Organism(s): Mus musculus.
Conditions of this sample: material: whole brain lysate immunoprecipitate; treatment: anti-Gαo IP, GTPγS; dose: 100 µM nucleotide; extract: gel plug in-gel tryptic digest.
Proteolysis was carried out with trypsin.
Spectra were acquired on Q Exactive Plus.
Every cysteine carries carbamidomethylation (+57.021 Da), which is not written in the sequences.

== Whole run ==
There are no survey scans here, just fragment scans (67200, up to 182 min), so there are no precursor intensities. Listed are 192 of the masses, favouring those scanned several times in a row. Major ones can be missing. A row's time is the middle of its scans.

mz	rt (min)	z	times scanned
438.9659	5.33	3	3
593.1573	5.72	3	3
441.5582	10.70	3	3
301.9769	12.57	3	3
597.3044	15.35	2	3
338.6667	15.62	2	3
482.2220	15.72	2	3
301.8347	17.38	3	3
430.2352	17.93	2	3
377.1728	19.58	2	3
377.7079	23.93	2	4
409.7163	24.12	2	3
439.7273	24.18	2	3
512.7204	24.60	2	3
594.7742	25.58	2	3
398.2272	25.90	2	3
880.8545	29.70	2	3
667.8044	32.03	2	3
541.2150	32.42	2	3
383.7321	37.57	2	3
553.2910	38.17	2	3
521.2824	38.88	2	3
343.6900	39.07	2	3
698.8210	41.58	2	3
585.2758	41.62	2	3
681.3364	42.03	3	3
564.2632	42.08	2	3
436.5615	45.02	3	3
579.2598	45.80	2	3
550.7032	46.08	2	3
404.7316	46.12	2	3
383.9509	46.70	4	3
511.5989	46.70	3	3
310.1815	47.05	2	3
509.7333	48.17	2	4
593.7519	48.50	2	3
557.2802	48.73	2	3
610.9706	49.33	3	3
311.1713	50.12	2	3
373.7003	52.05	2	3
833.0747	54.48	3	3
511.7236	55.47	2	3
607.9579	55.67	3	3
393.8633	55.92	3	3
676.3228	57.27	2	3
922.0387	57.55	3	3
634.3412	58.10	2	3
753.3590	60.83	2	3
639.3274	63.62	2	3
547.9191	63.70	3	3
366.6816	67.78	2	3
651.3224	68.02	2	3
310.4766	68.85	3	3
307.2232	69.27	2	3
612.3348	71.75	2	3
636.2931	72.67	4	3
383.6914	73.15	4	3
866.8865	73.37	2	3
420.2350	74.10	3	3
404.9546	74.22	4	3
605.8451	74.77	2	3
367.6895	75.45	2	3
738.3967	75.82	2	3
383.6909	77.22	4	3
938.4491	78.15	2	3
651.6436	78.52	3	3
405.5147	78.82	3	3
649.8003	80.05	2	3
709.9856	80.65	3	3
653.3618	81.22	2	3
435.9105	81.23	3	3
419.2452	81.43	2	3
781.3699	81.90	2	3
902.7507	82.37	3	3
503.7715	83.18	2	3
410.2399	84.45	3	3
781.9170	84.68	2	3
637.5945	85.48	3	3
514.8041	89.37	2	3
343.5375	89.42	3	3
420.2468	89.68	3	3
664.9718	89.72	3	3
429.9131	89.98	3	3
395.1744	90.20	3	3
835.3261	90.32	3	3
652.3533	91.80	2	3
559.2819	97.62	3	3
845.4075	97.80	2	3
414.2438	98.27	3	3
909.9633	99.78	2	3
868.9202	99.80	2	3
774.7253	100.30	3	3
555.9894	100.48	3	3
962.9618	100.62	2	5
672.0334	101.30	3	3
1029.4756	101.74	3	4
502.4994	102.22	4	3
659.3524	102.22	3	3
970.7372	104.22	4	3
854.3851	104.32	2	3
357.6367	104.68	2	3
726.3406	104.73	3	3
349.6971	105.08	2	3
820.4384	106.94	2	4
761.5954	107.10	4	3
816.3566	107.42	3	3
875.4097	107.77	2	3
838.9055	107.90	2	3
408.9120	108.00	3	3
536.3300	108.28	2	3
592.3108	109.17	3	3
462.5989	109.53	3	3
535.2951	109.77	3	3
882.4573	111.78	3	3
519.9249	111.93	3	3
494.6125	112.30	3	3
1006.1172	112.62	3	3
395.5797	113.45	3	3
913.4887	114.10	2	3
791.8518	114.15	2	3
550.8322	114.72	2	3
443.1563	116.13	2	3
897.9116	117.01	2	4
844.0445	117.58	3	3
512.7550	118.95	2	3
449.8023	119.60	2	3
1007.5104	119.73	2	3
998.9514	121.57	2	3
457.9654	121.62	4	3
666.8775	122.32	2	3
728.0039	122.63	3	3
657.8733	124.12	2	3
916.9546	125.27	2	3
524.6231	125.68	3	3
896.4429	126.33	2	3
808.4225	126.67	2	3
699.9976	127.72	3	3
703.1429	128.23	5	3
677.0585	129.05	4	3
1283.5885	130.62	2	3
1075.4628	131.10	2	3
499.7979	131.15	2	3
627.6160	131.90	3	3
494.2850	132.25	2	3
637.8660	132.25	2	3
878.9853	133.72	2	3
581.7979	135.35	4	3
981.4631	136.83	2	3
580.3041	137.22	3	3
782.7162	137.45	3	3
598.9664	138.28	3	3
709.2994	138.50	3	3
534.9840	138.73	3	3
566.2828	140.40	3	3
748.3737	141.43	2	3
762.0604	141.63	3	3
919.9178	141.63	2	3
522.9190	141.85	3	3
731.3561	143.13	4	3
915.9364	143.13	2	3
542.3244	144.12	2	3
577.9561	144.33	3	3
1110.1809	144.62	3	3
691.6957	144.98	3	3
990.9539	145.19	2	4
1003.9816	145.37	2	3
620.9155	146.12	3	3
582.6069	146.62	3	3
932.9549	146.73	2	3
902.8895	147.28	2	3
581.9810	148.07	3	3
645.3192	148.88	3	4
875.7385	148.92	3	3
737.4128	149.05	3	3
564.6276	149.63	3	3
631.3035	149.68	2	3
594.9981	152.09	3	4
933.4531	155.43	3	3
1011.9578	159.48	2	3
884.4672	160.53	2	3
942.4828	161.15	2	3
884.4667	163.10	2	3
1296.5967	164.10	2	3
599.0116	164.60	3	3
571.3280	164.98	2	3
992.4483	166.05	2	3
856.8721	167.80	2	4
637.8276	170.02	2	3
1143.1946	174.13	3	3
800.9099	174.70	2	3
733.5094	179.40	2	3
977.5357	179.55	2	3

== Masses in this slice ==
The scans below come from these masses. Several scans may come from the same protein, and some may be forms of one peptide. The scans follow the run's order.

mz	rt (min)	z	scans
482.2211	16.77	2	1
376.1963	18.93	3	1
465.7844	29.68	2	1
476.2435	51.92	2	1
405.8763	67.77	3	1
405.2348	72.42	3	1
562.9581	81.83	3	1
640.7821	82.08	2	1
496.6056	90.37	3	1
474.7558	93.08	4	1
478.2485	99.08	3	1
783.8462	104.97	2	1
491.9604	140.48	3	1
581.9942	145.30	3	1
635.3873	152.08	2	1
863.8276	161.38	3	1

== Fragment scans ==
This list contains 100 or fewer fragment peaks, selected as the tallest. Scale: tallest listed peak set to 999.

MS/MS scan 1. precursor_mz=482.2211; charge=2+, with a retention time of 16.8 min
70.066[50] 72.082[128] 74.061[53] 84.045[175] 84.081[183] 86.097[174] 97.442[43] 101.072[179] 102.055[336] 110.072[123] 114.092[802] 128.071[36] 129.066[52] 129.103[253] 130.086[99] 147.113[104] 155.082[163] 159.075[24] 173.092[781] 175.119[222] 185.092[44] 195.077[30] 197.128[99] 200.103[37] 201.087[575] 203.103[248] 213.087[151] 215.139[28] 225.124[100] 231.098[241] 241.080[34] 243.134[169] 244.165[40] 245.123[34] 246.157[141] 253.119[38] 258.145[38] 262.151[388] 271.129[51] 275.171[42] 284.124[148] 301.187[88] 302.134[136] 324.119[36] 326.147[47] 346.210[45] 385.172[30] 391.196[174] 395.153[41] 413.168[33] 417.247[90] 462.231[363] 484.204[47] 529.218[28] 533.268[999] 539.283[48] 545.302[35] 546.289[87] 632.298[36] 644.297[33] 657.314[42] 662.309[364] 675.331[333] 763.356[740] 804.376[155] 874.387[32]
Putative peptide: AETEAAESR (almost certain, 99%)
Peak labels: {"74.061": "imm T", "84.045": "imm E-H2O", "102.055": "imm E", "173.092": "a2", "175.119": "y1", "201.087": "b2", "203.103": "int(ET-CO)", "213.087": "int(ET-H2O)", "231.098": "int(ET)", "245.123": "y2-NH3", "262.151": "y2", "284.124": "b3-H2O", "302.134": "b3", "391.196": "y3", "413.168": "b4-H2O", "462.231": "y4", "484.204": "b5-H2O", "533.268": "y5", "644.297": "y6-H2O", "662.309": "y6", "763.356": "y7", "874.387": "y8-H2O"}

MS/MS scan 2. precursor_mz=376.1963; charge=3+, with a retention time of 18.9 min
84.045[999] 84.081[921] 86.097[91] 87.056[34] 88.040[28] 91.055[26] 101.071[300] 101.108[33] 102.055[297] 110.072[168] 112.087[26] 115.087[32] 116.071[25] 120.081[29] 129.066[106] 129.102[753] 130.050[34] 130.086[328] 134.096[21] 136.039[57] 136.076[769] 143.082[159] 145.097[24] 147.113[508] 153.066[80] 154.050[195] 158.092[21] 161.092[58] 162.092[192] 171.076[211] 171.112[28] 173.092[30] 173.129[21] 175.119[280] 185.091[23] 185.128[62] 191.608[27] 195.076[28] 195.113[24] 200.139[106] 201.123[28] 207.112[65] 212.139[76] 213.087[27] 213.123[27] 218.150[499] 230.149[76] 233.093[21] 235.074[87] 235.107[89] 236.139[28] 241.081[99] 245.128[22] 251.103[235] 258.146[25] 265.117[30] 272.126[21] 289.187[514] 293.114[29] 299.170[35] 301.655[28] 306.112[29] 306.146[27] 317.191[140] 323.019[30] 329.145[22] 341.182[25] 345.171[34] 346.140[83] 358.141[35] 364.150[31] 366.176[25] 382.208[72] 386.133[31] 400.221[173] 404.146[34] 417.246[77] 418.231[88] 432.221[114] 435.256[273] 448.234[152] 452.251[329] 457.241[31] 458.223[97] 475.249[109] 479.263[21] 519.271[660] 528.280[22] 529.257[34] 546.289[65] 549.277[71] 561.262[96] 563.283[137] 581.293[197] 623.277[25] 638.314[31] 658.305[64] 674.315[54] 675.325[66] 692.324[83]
Putative peptide: KTSTQEYAAK (almost certain, 99%)
Peak labels: {"84.045": "imm E-H2O", "84.081": "imm K-NH3", "101.071": "imm Q", "101.108": "a1", "102.055": "imm E", "129.102": "y1-H2O", "130.086": "y1-NH3", "136.076": "imm Y", "145.097": "y3 2+", "147.113": "y1", "200.139": "y2-H2O", "201.123": "y2-NH3", "212.139": "b2-H2O", "213.123": "b2-NH3", "218.150": "y2", "230.149": "b2", "289.187": "y3", "299.170": "b3-H2O", "306.146": "int(YAA)", "346.140": "int(EYA-H2O)", "364.150": "int(EYA)", "400.221": "b4-H2O", "418.231": "b4", "452.251": "y4", "528.280": "b5-H2O", "529.257": "b5-NH3", "546.289": "b5", "563.283": "y5-H2O", "581.293": "y5", "658.305": "b6-NH3", "675.325": "b6", "692.324": "y6-NH3"}
Likely interfering peptide: SM[+15.9949]AMAAR [z=2] - y1 175.119, b2 235.074, b3 306.112, y3 317.191, y4 448.234, y5 519.271

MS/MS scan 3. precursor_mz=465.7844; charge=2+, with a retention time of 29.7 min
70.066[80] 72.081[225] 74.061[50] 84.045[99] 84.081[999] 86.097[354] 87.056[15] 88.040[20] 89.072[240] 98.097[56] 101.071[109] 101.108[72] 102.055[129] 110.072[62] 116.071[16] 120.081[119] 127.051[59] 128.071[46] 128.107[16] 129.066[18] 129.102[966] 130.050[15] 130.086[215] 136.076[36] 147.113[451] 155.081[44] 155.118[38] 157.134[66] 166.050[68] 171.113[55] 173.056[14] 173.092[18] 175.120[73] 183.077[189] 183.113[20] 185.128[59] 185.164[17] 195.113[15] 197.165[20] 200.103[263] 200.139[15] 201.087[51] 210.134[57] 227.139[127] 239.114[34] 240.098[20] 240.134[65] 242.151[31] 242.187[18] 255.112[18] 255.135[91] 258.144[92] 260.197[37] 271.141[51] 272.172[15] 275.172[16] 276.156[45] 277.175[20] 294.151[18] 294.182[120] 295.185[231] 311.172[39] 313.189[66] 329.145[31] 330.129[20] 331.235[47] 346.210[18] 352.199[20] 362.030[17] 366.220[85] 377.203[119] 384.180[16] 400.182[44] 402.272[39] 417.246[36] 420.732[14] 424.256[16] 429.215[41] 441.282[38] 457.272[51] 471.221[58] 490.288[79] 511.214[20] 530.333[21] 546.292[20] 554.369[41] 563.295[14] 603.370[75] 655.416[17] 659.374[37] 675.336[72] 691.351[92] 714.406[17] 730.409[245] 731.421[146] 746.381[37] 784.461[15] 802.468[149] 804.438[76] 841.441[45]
Putative peptide: KAQIITEK (almost certain, 99%)
Peak labels: {"74.061": "imm T", "84.045": "imm E-H2O", "84.081": "imm K-NH3", "86.097": "imm L/I", "101.071": "imm Q", "101.108": "a1", "102.055": "imm E", "129.102": "y1-H2O", "130.086": "y1-NH3", "147.113": "y1", "183.113": "b2-NH3", "200.139": "b2", "258.144": "y2-H2O", "276.156": "y2", "311.172": "b3-NH3", "313.189": "int(AQI)", "366.220": "y6 2+", "377.203": "y3", "424.256": "b4-NH3", "441.282": "b4", "457.272": "prec-NH3 2+", "490.288": "y4", "554.369": "b5", "603.370": "y5", "655.416": "b6", "714.406": "y6-NH3", "731.421": "y6", "784.461": "b7", "802.468": "y7"}

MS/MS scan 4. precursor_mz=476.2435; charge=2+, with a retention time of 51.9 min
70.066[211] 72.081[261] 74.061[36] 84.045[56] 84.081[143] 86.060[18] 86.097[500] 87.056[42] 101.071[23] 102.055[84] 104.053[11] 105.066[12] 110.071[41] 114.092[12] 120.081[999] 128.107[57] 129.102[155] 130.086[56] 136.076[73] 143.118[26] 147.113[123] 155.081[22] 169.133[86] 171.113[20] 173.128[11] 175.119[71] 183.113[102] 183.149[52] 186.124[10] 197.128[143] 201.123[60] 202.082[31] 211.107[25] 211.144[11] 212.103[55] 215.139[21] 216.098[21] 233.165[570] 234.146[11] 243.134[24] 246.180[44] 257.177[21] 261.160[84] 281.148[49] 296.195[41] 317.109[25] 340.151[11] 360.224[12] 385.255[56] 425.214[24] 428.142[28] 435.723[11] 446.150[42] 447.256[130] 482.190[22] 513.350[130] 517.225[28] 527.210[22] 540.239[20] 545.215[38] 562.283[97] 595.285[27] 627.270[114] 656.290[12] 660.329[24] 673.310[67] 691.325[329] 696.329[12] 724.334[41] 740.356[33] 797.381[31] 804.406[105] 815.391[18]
Putative peptide: FLEDSNVK (almost certain, 99%)
Peak labels: {"72.081": "imm V", "84.045": "imm E-H2O", "84.081": "imm K-NH3", "86.097": "imm L/I", "87.056": "imm N", "102.055": "imm E", "120.081": "imm F", "129.102": "y1-H2O", "130.086": "y1-NH3", "147.113": "y1", "202.082": "int(SN)", "215.139": "int(LE-CO)", "233.165": "a2", "243.134": "int(LE)", "246.180": "y2", "261.160": "b2", "317.109": "int(DSN)", "360.224": "y3", "446.150": "int(EDSN)", "447.256": "y4", "562.283": "y5", "673.310": "y6-H2O", "691.325": "y6", "804.406": "y7"}
Likely interfering peptide: GGPLSDSYR [z=2] - y1 175.119, b3 212.103, y3 425.214, y4 540.239, y5 627.270, y6 740.356

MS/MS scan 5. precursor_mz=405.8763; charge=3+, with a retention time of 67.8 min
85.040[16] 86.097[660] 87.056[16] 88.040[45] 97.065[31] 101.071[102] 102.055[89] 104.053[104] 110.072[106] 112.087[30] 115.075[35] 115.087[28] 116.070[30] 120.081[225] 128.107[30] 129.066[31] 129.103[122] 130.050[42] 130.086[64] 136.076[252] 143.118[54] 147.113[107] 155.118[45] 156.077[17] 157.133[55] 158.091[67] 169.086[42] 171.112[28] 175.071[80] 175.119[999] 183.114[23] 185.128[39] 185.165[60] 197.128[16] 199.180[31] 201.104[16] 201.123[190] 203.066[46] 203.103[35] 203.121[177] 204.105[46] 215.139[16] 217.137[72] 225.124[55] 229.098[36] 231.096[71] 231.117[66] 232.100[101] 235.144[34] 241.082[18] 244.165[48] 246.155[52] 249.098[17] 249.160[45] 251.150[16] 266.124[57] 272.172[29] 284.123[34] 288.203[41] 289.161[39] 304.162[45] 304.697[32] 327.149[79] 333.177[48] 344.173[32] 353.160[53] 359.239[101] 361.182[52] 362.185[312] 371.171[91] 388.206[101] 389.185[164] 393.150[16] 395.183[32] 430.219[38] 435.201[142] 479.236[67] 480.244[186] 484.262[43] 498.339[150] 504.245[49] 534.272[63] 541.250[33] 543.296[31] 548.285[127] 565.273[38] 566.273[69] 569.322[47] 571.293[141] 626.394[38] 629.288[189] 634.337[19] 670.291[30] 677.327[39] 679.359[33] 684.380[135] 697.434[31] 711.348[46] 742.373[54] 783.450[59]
Putative peptide: DSVMVLSATHR (almost certain, 99%)
Peak labels: {"86.097": "imm L/I", "88.040": "a1", "104.053": "imm M", "110.072": "imm H", "112.087": "imm R-NH3", "158.091": "y1-NH3", "175.071": "a2", "175.119": "y1", "203.066": "b2", "284.123": "b3-H2O", "484.262": "y4", "571.293": "y5", "684.380": "y6", "783.450": "y7"}
Likely interfering peptide: HQFQELMER [z=3] - b2 266.124, y2 304.162, y3 435.201, b4 541.250, y4 548.285, b5 670.291, y5 677.327

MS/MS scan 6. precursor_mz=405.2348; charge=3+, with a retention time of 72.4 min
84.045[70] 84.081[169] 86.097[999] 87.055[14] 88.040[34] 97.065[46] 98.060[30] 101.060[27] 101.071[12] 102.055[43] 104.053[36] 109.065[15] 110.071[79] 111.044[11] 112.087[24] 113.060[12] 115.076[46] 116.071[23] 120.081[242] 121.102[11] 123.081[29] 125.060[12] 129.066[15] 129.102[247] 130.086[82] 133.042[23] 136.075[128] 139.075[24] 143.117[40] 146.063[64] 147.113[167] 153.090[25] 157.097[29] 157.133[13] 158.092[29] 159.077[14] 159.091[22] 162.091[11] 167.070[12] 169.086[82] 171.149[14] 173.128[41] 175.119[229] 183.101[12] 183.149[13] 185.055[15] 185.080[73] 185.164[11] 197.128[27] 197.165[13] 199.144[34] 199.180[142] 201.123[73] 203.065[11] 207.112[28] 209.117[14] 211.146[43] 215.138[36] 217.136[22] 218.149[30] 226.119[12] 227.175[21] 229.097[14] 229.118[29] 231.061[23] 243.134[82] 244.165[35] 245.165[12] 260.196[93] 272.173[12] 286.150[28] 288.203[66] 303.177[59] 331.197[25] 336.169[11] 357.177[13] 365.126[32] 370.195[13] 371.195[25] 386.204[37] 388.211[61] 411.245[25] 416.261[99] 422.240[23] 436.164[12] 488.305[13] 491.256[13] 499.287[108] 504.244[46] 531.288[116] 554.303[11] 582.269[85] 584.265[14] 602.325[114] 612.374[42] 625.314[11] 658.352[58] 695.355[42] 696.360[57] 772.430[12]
Putative peptide: KQELLADIQR (almost certain, 99%)
Peak labels: {"84.045": "imm E-H2O", "84.081": "imm K-NH3", "86.097": "imm L/I", "88.040": "imm D", "101.071": "imm Q", "102.055": "imm E", "112.087": "imm R-NH3", "120.081": "b2-H2O 2+", "158.092": "y1-NH3", "175.119": "y1", "286.150": "y2-NH3", "303.177": "y2", "357.177": "int(DIQ)", "371.195": "int(QEL)", "386.204": "b3", "416.261": "y3", "499.287": "b4", "531.288": "y4", "602.325": "y5", "612.374": "b5"}

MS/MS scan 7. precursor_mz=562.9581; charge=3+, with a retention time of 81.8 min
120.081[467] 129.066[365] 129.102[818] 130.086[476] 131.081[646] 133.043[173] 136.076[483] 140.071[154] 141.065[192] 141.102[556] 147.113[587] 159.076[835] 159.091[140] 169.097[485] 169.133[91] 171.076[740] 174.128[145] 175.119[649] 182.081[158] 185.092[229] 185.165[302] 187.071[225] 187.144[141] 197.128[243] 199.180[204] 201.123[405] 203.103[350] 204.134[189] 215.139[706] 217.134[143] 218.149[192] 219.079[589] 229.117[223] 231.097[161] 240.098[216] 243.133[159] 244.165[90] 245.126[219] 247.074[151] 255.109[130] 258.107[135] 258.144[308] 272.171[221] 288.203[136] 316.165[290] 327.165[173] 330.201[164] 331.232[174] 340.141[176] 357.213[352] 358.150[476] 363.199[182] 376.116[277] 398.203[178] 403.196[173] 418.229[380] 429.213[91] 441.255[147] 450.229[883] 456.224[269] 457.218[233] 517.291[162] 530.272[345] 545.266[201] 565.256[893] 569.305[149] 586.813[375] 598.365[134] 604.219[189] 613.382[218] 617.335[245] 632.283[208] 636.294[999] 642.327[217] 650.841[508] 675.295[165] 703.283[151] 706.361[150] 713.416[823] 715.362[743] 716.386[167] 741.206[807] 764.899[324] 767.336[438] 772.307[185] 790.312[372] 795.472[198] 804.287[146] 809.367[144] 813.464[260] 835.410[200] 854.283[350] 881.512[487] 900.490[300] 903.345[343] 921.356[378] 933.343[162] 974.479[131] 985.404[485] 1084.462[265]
Putative peptide: SAVEQLCLAESARPR (almost certain, 99%)
Peak labels: {"131.081": "a2", "133.043": "imm C(cam)", "141.065": "b2-H2O", "159.076": "b2", "175.119": "y1", "258.144": "b3", "272.171": "y2", "441.255": "y8-H2O 2+", "530.272": "y9 2+", "586.813": "y10 2+", "642.327": "y11-NH3 2+", "650.841": "y11 2+", "706.361": "y12-H2O 2+", "715.362": "y12 2+", "764.899": "y13 2+"}
Likely interfering peptide: DMGYHVSMMADSTSR [z=3] - b2 247.074, y3 363.199, y4 450.229, y5 565.256, b5 604.219, y6 636.294, b6 703.283, y7 767.336, b7 790.312, b8 921.356, y9 985.404

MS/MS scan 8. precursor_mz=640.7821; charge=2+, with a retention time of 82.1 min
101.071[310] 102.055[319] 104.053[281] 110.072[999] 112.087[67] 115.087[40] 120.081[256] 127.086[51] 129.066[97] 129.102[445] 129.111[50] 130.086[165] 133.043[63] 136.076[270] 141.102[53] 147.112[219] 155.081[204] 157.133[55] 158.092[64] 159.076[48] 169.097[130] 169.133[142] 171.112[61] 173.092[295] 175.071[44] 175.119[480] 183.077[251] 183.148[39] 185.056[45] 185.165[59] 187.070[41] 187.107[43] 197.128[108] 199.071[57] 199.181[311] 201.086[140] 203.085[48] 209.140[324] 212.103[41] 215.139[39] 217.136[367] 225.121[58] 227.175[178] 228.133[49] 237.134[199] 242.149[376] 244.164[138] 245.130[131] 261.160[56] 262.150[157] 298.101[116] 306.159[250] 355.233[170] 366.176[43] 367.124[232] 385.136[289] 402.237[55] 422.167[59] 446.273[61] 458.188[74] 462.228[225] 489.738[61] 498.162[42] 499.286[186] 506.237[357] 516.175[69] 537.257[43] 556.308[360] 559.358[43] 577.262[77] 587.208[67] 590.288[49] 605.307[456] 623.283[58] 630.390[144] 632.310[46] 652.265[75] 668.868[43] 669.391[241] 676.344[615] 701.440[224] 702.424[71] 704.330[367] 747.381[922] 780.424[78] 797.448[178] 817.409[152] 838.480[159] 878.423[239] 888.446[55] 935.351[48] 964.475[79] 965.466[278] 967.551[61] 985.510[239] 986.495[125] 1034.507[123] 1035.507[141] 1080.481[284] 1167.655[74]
Putative peptide: EADSMAAVAEMR (almost certain, 99%)
Peak labels: {"102.055": "a1", "104.053": "imm M", "112.087": "imm R-NH3", "158.092": "y1-NH3", "173.092": "a2", "175.119": "y1", "183.077": "b2-H2O", "201.086": "b2", "242.149": "int(AAV)", "298.101": "b3-H2O", "306.159": "y2", "385.136": "b4-H2O", "506.237": "y4", "516.175": "b5-H2O", "587.208": "b6-H2O", "605.307": "y5", "676.344": "y6", "747.381": "y7", "878.423": "y8", "1080.481": "y10"}

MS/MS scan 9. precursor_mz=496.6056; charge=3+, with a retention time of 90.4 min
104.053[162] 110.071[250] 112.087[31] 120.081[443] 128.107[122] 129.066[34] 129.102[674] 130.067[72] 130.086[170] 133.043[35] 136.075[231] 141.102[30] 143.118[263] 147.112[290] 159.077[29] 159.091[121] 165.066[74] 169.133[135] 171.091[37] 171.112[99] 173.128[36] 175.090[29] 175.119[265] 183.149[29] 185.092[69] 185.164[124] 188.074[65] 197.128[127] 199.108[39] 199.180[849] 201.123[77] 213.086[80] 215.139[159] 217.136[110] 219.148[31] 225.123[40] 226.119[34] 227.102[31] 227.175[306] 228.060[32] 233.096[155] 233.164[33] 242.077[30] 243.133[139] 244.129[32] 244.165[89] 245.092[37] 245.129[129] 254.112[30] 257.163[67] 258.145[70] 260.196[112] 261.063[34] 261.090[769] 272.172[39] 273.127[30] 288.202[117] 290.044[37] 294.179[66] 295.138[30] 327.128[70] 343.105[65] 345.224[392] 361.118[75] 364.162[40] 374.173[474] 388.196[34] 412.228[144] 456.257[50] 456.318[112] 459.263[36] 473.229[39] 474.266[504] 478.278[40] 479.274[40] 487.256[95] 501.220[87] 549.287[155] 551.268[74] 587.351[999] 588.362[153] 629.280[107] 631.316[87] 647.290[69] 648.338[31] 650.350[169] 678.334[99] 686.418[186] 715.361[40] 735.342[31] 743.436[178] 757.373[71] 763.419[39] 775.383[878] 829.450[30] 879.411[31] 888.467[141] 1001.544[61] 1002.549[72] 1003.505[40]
Putative peptide: LLMEIIPEHHQK (almost certain, 99%)
Peak labels: {"104.053": "imm M", "110.071": "imm H", "129.102": "y1-H2O", "130.086": "y1-NH3", "147.112": "y1", "199.180": "a2", "227.175": "b2", "258.145": "y2-NH3", "364.162": "int(PEH)", "374.173": "int(LME)", "388.196": "y6 2+", "412.228": "y3", "459.263": "a4", "487.256": "b4", "501.220": "int(PEHH)", "549.287": "y4", "629.280": "int(PEHHQ)", "631.316": "y10 2+", "678.334": "y5", "757.373": "y6-H2O", "775.383": "y6", "888.467": "y7", "1001.544": "y8", "1002.549": "y8 iso1"}

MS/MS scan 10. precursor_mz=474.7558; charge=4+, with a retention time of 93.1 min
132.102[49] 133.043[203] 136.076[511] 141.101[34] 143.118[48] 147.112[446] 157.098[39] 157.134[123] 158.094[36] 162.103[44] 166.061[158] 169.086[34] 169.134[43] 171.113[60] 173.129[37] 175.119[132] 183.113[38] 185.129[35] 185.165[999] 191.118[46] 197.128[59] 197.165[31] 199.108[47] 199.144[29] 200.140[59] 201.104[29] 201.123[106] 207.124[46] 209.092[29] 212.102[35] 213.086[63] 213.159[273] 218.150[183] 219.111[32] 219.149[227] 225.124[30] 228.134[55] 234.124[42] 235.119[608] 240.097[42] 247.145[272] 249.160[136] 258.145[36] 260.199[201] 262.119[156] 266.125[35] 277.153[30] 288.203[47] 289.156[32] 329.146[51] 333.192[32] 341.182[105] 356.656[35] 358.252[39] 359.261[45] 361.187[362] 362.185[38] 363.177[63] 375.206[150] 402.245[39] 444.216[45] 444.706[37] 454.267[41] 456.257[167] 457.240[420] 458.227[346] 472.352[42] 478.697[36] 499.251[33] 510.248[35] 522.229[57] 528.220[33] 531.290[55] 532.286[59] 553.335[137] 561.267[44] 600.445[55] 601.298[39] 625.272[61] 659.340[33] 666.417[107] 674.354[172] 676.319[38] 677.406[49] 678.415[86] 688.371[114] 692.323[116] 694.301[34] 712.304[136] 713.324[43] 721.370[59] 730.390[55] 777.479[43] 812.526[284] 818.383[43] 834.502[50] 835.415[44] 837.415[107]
Putative peptide: VIPHQFDSCPDKLVLK (almost certain, 99%)
Peak labels: {"133.043": "imm C(cam)", "147.112": "y1", "185.165": "a2", "213.159": "b2", "260.199": "y2", "341.182": "int(PDK)", "359.261": "y3", "363.177": "int(PHQ)", "454.267": "int(PDKL)", "472.352": "y4", "510.248": "int(PHQF)", "528.220": "int(HQFD)", "553.335": "int(PDKLV)", "600.445": "y5", "625.272": "int(PHQFD)", "666.417": "int(PDKLVL)", "712.304": "int(PHQFDS)", "812.526": "y7", "837.415": "b7"}

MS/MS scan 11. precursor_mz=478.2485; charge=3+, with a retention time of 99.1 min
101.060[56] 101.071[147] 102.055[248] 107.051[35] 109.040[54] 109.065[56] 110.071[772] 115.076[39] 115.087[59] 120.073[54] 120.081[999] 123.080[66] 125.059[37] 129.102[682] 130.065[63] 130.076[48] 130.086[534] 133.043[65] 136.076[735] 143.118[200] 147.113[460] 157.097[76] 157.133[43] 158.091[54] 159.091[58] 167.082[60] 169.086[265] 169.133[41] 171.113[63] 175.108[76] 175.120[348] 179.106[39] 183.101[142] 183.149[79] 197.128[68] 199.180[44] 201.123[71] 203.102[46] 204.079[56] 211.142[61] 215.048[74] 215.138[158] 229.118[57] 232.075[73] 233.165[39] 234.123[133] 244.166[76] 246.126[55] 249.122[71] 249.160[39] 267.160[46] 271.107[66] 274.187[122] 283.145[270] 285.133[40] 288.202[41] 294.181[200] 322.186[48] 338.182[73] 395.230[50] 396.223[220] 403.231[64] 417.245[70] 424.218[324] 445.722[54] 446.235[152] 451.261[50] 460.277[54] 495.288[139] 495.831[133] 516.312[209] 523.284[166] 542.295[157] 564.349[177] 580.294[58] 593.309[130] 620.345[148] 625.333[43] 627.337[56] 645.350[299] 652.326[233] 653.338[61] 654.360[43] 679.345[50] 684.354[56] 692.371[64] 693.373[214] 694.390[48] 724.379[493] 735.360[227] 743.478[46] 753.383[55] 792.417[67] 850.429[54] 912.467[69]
Putative peptide: unidentified

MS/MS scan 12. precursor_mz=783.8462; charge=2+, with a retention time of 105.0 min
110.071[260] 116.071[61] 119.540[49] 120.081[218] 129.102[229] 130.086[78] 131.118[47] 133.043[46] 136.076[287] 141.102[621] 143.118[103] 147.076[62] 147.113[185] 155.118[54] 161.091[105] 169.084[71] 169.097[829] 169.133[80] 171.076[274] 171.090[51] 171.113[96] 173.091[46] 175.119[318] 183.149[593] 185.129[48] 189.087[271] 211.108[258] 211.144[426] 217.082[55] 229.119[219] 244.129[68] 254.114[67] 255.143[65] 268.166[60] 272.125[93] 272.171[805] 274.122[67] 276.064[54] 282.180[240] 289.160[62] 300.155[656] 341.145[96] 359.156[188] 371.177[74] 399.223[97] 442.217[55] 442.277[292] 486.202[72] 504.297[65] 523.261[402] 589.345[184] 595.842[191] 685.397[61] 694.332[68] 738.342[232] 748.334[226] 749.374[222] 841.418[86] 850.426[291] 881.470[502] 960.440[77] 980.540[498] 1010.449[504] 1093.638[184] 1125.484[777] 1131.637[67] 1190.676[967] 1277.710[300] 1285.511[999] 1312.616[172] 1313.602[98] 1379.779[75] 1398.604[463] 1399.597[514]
Putative peptide: APLCDCTCFGLPR (almost certain, 99%)
Peak labels: {"120.081": "imm F", "133.043": "imm C(cam)", "141.102": "a2", "143.118": "int(GL-CO)", "169.097": "b2", "171.113": "int(GL)", "175.119": "y1", "183.149": "int(PL-CO)", "211.144": "int(PL)", "255.143": "y2-NH3", "268.166": "int(GLP)", "272.171": "y2", "274.122": "int(LC)", "276.064": "int(CD)", "282.180": "b3", "371.177": "int(PLC)", "442.217": "b4", "442.277": "y4", "486.202": "int(PLCD)", "589.345": "y5", "748.334": "y12 2+", "749.374": "y6", "850.426": "y7", "1010.449": "y8", "1125.484": "y9", "1285.511": "y10", "1398.604": "y11", "1399.597": "y11 iso1"}

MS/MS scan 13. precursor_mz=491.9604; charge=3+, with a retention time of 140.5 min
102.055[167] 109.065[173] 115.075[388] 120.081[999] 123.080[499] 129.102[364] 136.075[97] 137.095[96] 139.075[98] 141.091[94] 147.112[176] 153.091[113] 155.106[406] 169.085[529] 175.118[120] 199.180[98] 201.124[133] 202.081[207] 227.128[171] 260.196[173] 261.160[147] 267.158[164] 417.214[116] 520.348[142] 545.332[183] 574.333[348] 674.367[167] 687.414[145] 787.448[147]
Putative peptide: KGIQFLIEN[+0.9840]GLLK (highly likely, 95%)
Peak labels: {"102.055": "imm E", "120.081": "imm F", "129.102": "y1-H2O", "147.112": "y1", "260.196": "y2", "545.332": "y5", "574.333": "b5", "674.367": "y6", "687.414": "b6", "787.448": "y7"}

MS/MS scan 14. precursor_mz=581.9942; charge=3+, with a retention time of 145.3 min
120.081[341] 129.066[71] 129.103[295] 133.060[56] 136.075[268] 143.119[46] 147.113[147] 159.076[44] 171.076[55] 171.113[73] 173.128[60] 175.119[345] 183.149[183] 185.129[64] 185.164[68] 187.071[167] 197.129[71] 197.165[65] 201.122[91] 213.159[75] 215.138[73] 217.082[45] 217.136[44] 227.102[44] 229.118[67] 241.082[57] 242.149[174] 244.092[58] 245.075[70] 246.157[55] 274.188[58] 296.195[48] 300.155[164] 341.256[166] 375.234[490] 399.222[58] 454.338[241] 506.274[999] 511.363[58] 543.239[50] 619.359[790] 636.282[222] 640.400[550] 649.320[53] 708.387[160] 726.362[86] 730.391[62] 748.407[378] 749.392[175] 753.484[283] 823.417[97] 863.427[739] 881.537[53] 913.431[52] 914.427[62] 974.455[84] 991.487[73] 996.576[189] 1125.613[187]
Putative peptide: KLVLGELQDELMTVR (almost certain, 99%)
Peak labels: {"143.119": "int(LG-CO)", "159.076": "int(GE-CO)", "171.113": "int(LG)", "173.128": "int(TV-CO)", "175.119": "y1", "185.164": "int(LV-CO)", "187.071": "int(GE)", "201.122": "int(TV)", "213.159": "int(LV)", "217.082": "int(DE-CO)", "242.149": "int(LQ)", "244.092": "int(QD)", "245.075": "int(DE)", "274.188": "y2", "300.155": "int(LGE)", "341.256": "b3", "375.234": "y3", "399.222": "int(VLGE)", "454.338": "b4", "506.274": "y4", "511.363": "b5", "619.359": "y5", "640.400": "b6", "730.391": "y6-H2O", "748.407": "y6", "753.484": "b7", "863.427": "y7", "881.537": "b8", "974.455": "y8-NH3", "991.487": "y8", "996.576": "b9", "1125.613": "b10"}

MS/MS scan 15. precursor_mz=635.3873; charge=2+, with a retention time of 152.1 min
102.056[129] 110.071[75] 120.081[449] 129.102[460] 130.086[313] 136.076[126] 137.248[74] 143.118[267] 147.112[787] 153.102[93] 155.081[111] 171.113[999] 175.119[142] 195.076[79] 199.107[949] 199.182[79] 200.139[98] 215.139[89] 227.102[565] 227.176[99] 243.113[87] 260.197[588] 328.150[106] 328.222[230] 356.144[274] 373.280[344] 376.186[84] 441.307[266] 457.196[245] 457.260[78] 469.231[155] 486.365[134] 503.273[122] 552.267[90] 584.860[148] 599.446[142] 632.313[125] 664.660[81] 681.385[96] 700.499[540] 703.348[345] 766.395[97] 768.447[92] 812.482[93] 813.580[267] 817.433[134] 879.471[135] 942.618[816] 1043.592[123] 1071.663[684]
Putative peptide: TPEELTLLLIK (almost certain, 99%)
Peak labels: {"102.056": "imm E", "129.102": "y1-H2O", "130.086": "y1-NH3", "147.112": "y1", "171.113": "a2", "199.107": "b2", "199.182": "int(LL-CO)", "215.139": "int(LT)", "227.102": "int(PE)", "227.176": "int(LL)", "260.197": "y2", "328.150": "b3", "328.222": "int(LTL)", "356.144": "int(PEE)", "373.280": "y3", "441.307": "int(LTLL)", "457.196": "b4", "469.231": "int(PEEL)", "486.365": "y4", "552.267": "b5-H2O", "584.860": "y10 2+", "599.446": "y5", "700.499": "y6", "766.395": "b7-H2O", "813.580": "y7", "879.471": "b8-H2O", "942.618": "y8", "1071.663": "y9"}

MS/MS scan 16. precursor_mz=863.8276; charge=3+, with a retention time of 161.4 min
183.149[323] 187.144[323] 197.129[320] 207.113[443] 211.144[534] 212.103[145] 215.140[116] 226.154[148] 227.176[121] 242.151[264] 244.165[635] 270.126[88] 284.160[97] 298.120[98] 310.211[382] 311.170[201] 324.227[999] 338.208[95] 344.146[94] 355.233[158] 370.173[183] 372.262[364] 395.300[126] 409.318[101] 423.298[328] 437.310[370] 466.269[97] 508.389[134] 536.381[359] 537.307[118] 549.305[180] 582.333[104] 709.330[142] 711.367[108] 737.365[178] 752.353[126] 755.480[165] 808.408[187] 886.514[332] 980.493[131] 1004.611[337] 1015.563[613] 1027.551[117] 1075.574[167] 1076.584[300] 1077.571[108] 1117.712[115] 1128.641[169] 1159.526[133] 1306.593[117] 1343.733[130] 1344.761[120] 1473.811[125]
Putative peptide: VPLLLPNVSALESQIEMGNIVKPK (almost certain, 99%)
Peak labels: {"197.129": "b2", "226.154": "y2-H2O", "244.165": "y2", "310.211": "b3", "311.170": "int(PNV)", "324.227": "int(PLL)", "355.233": "y3-NH3", "372.262": "y3", "395.300": "a4", "423.298": "b4", "437.310": "int(PLLL)", "508.389": "a5", "536.381": "b5", "755.480": "y7", "886.514": "y8", "1004.611": "b10", "1015.563": "y9", "1027.551": "y19 2+", "1075.574": "y20-NH3 2+", "1117.712": "b11", "1128.641": "y10", "1343.733": "y12"}

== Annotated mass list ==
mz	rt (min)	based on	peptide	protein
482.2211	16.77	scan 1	AETEAAESR	Clmn
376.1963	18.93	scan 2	KTSTQEYAAK	Camk2g
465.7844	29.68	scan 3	KAQIITEK	Rtn4
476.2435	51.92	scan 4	FLEDSNVK	Clmn
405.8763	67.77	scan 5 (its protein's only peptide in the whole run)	DSVMVLSATHR	Prkab2 (rests on one peptide)
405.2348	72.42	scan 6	KQELLADIQR	Cyth1
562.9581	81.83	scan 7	SAVEQLCLAESARPR	Plekha5
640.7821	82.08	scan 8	EADSMAAVAEMR	Evi5l
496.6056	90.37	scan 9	LLMEIIPEHHQK	Exoc7
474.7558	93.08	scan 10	VIPHQFDSCPDKLVLK	Evi5l
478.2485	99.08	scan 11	not assigned	-
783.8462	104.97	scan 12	APLCDCTCFGLPR	Slc17a6
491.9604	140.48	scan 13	KGIQFLIEN[+0.9840]GLLK	Cyth1
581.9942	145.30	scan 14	KLVLGELQDELMTVR	Evi5l
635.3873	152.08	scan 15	TPEELTLLLIK	Plekha5
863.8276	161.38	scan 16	VPLLLPNVSALESQIEMGNIVKPK	Rtn4

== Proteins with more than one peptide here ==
- Scans 1 and 4: 2 peptides of Calmin (Clmn, Q8C5W0). These scans cover residues 103-110 and 624-632 of its 1052 residues.
- Scans 3 and 16: 2 peptides of Reticulon-4 (Rtn4, Q99P72). These scans cover residues 480-487 and 918-941 of its 1162 residues.
- Scans 6 and 13: 2 peptides of Cytohesin-1 (Cyth1, Q9QX11). These scans cover residues 27-36 and 79-91 of its 398 residues.
- Scans 7 and 15: 2 peptides of Pleckstrin homology domain containing, family A member 5 (Plekha5, E9Q6H8). These scans cover residues 621-631 and 1050-1064 of its 1269 residues.
- Scans 8, 10 and 14: 3 peptides of Ecotropic viral integration site 5 like (Evi5l, H3BKQ3). These scans cover residues 334-349, 563-577 and 661-672 of its 808 residues.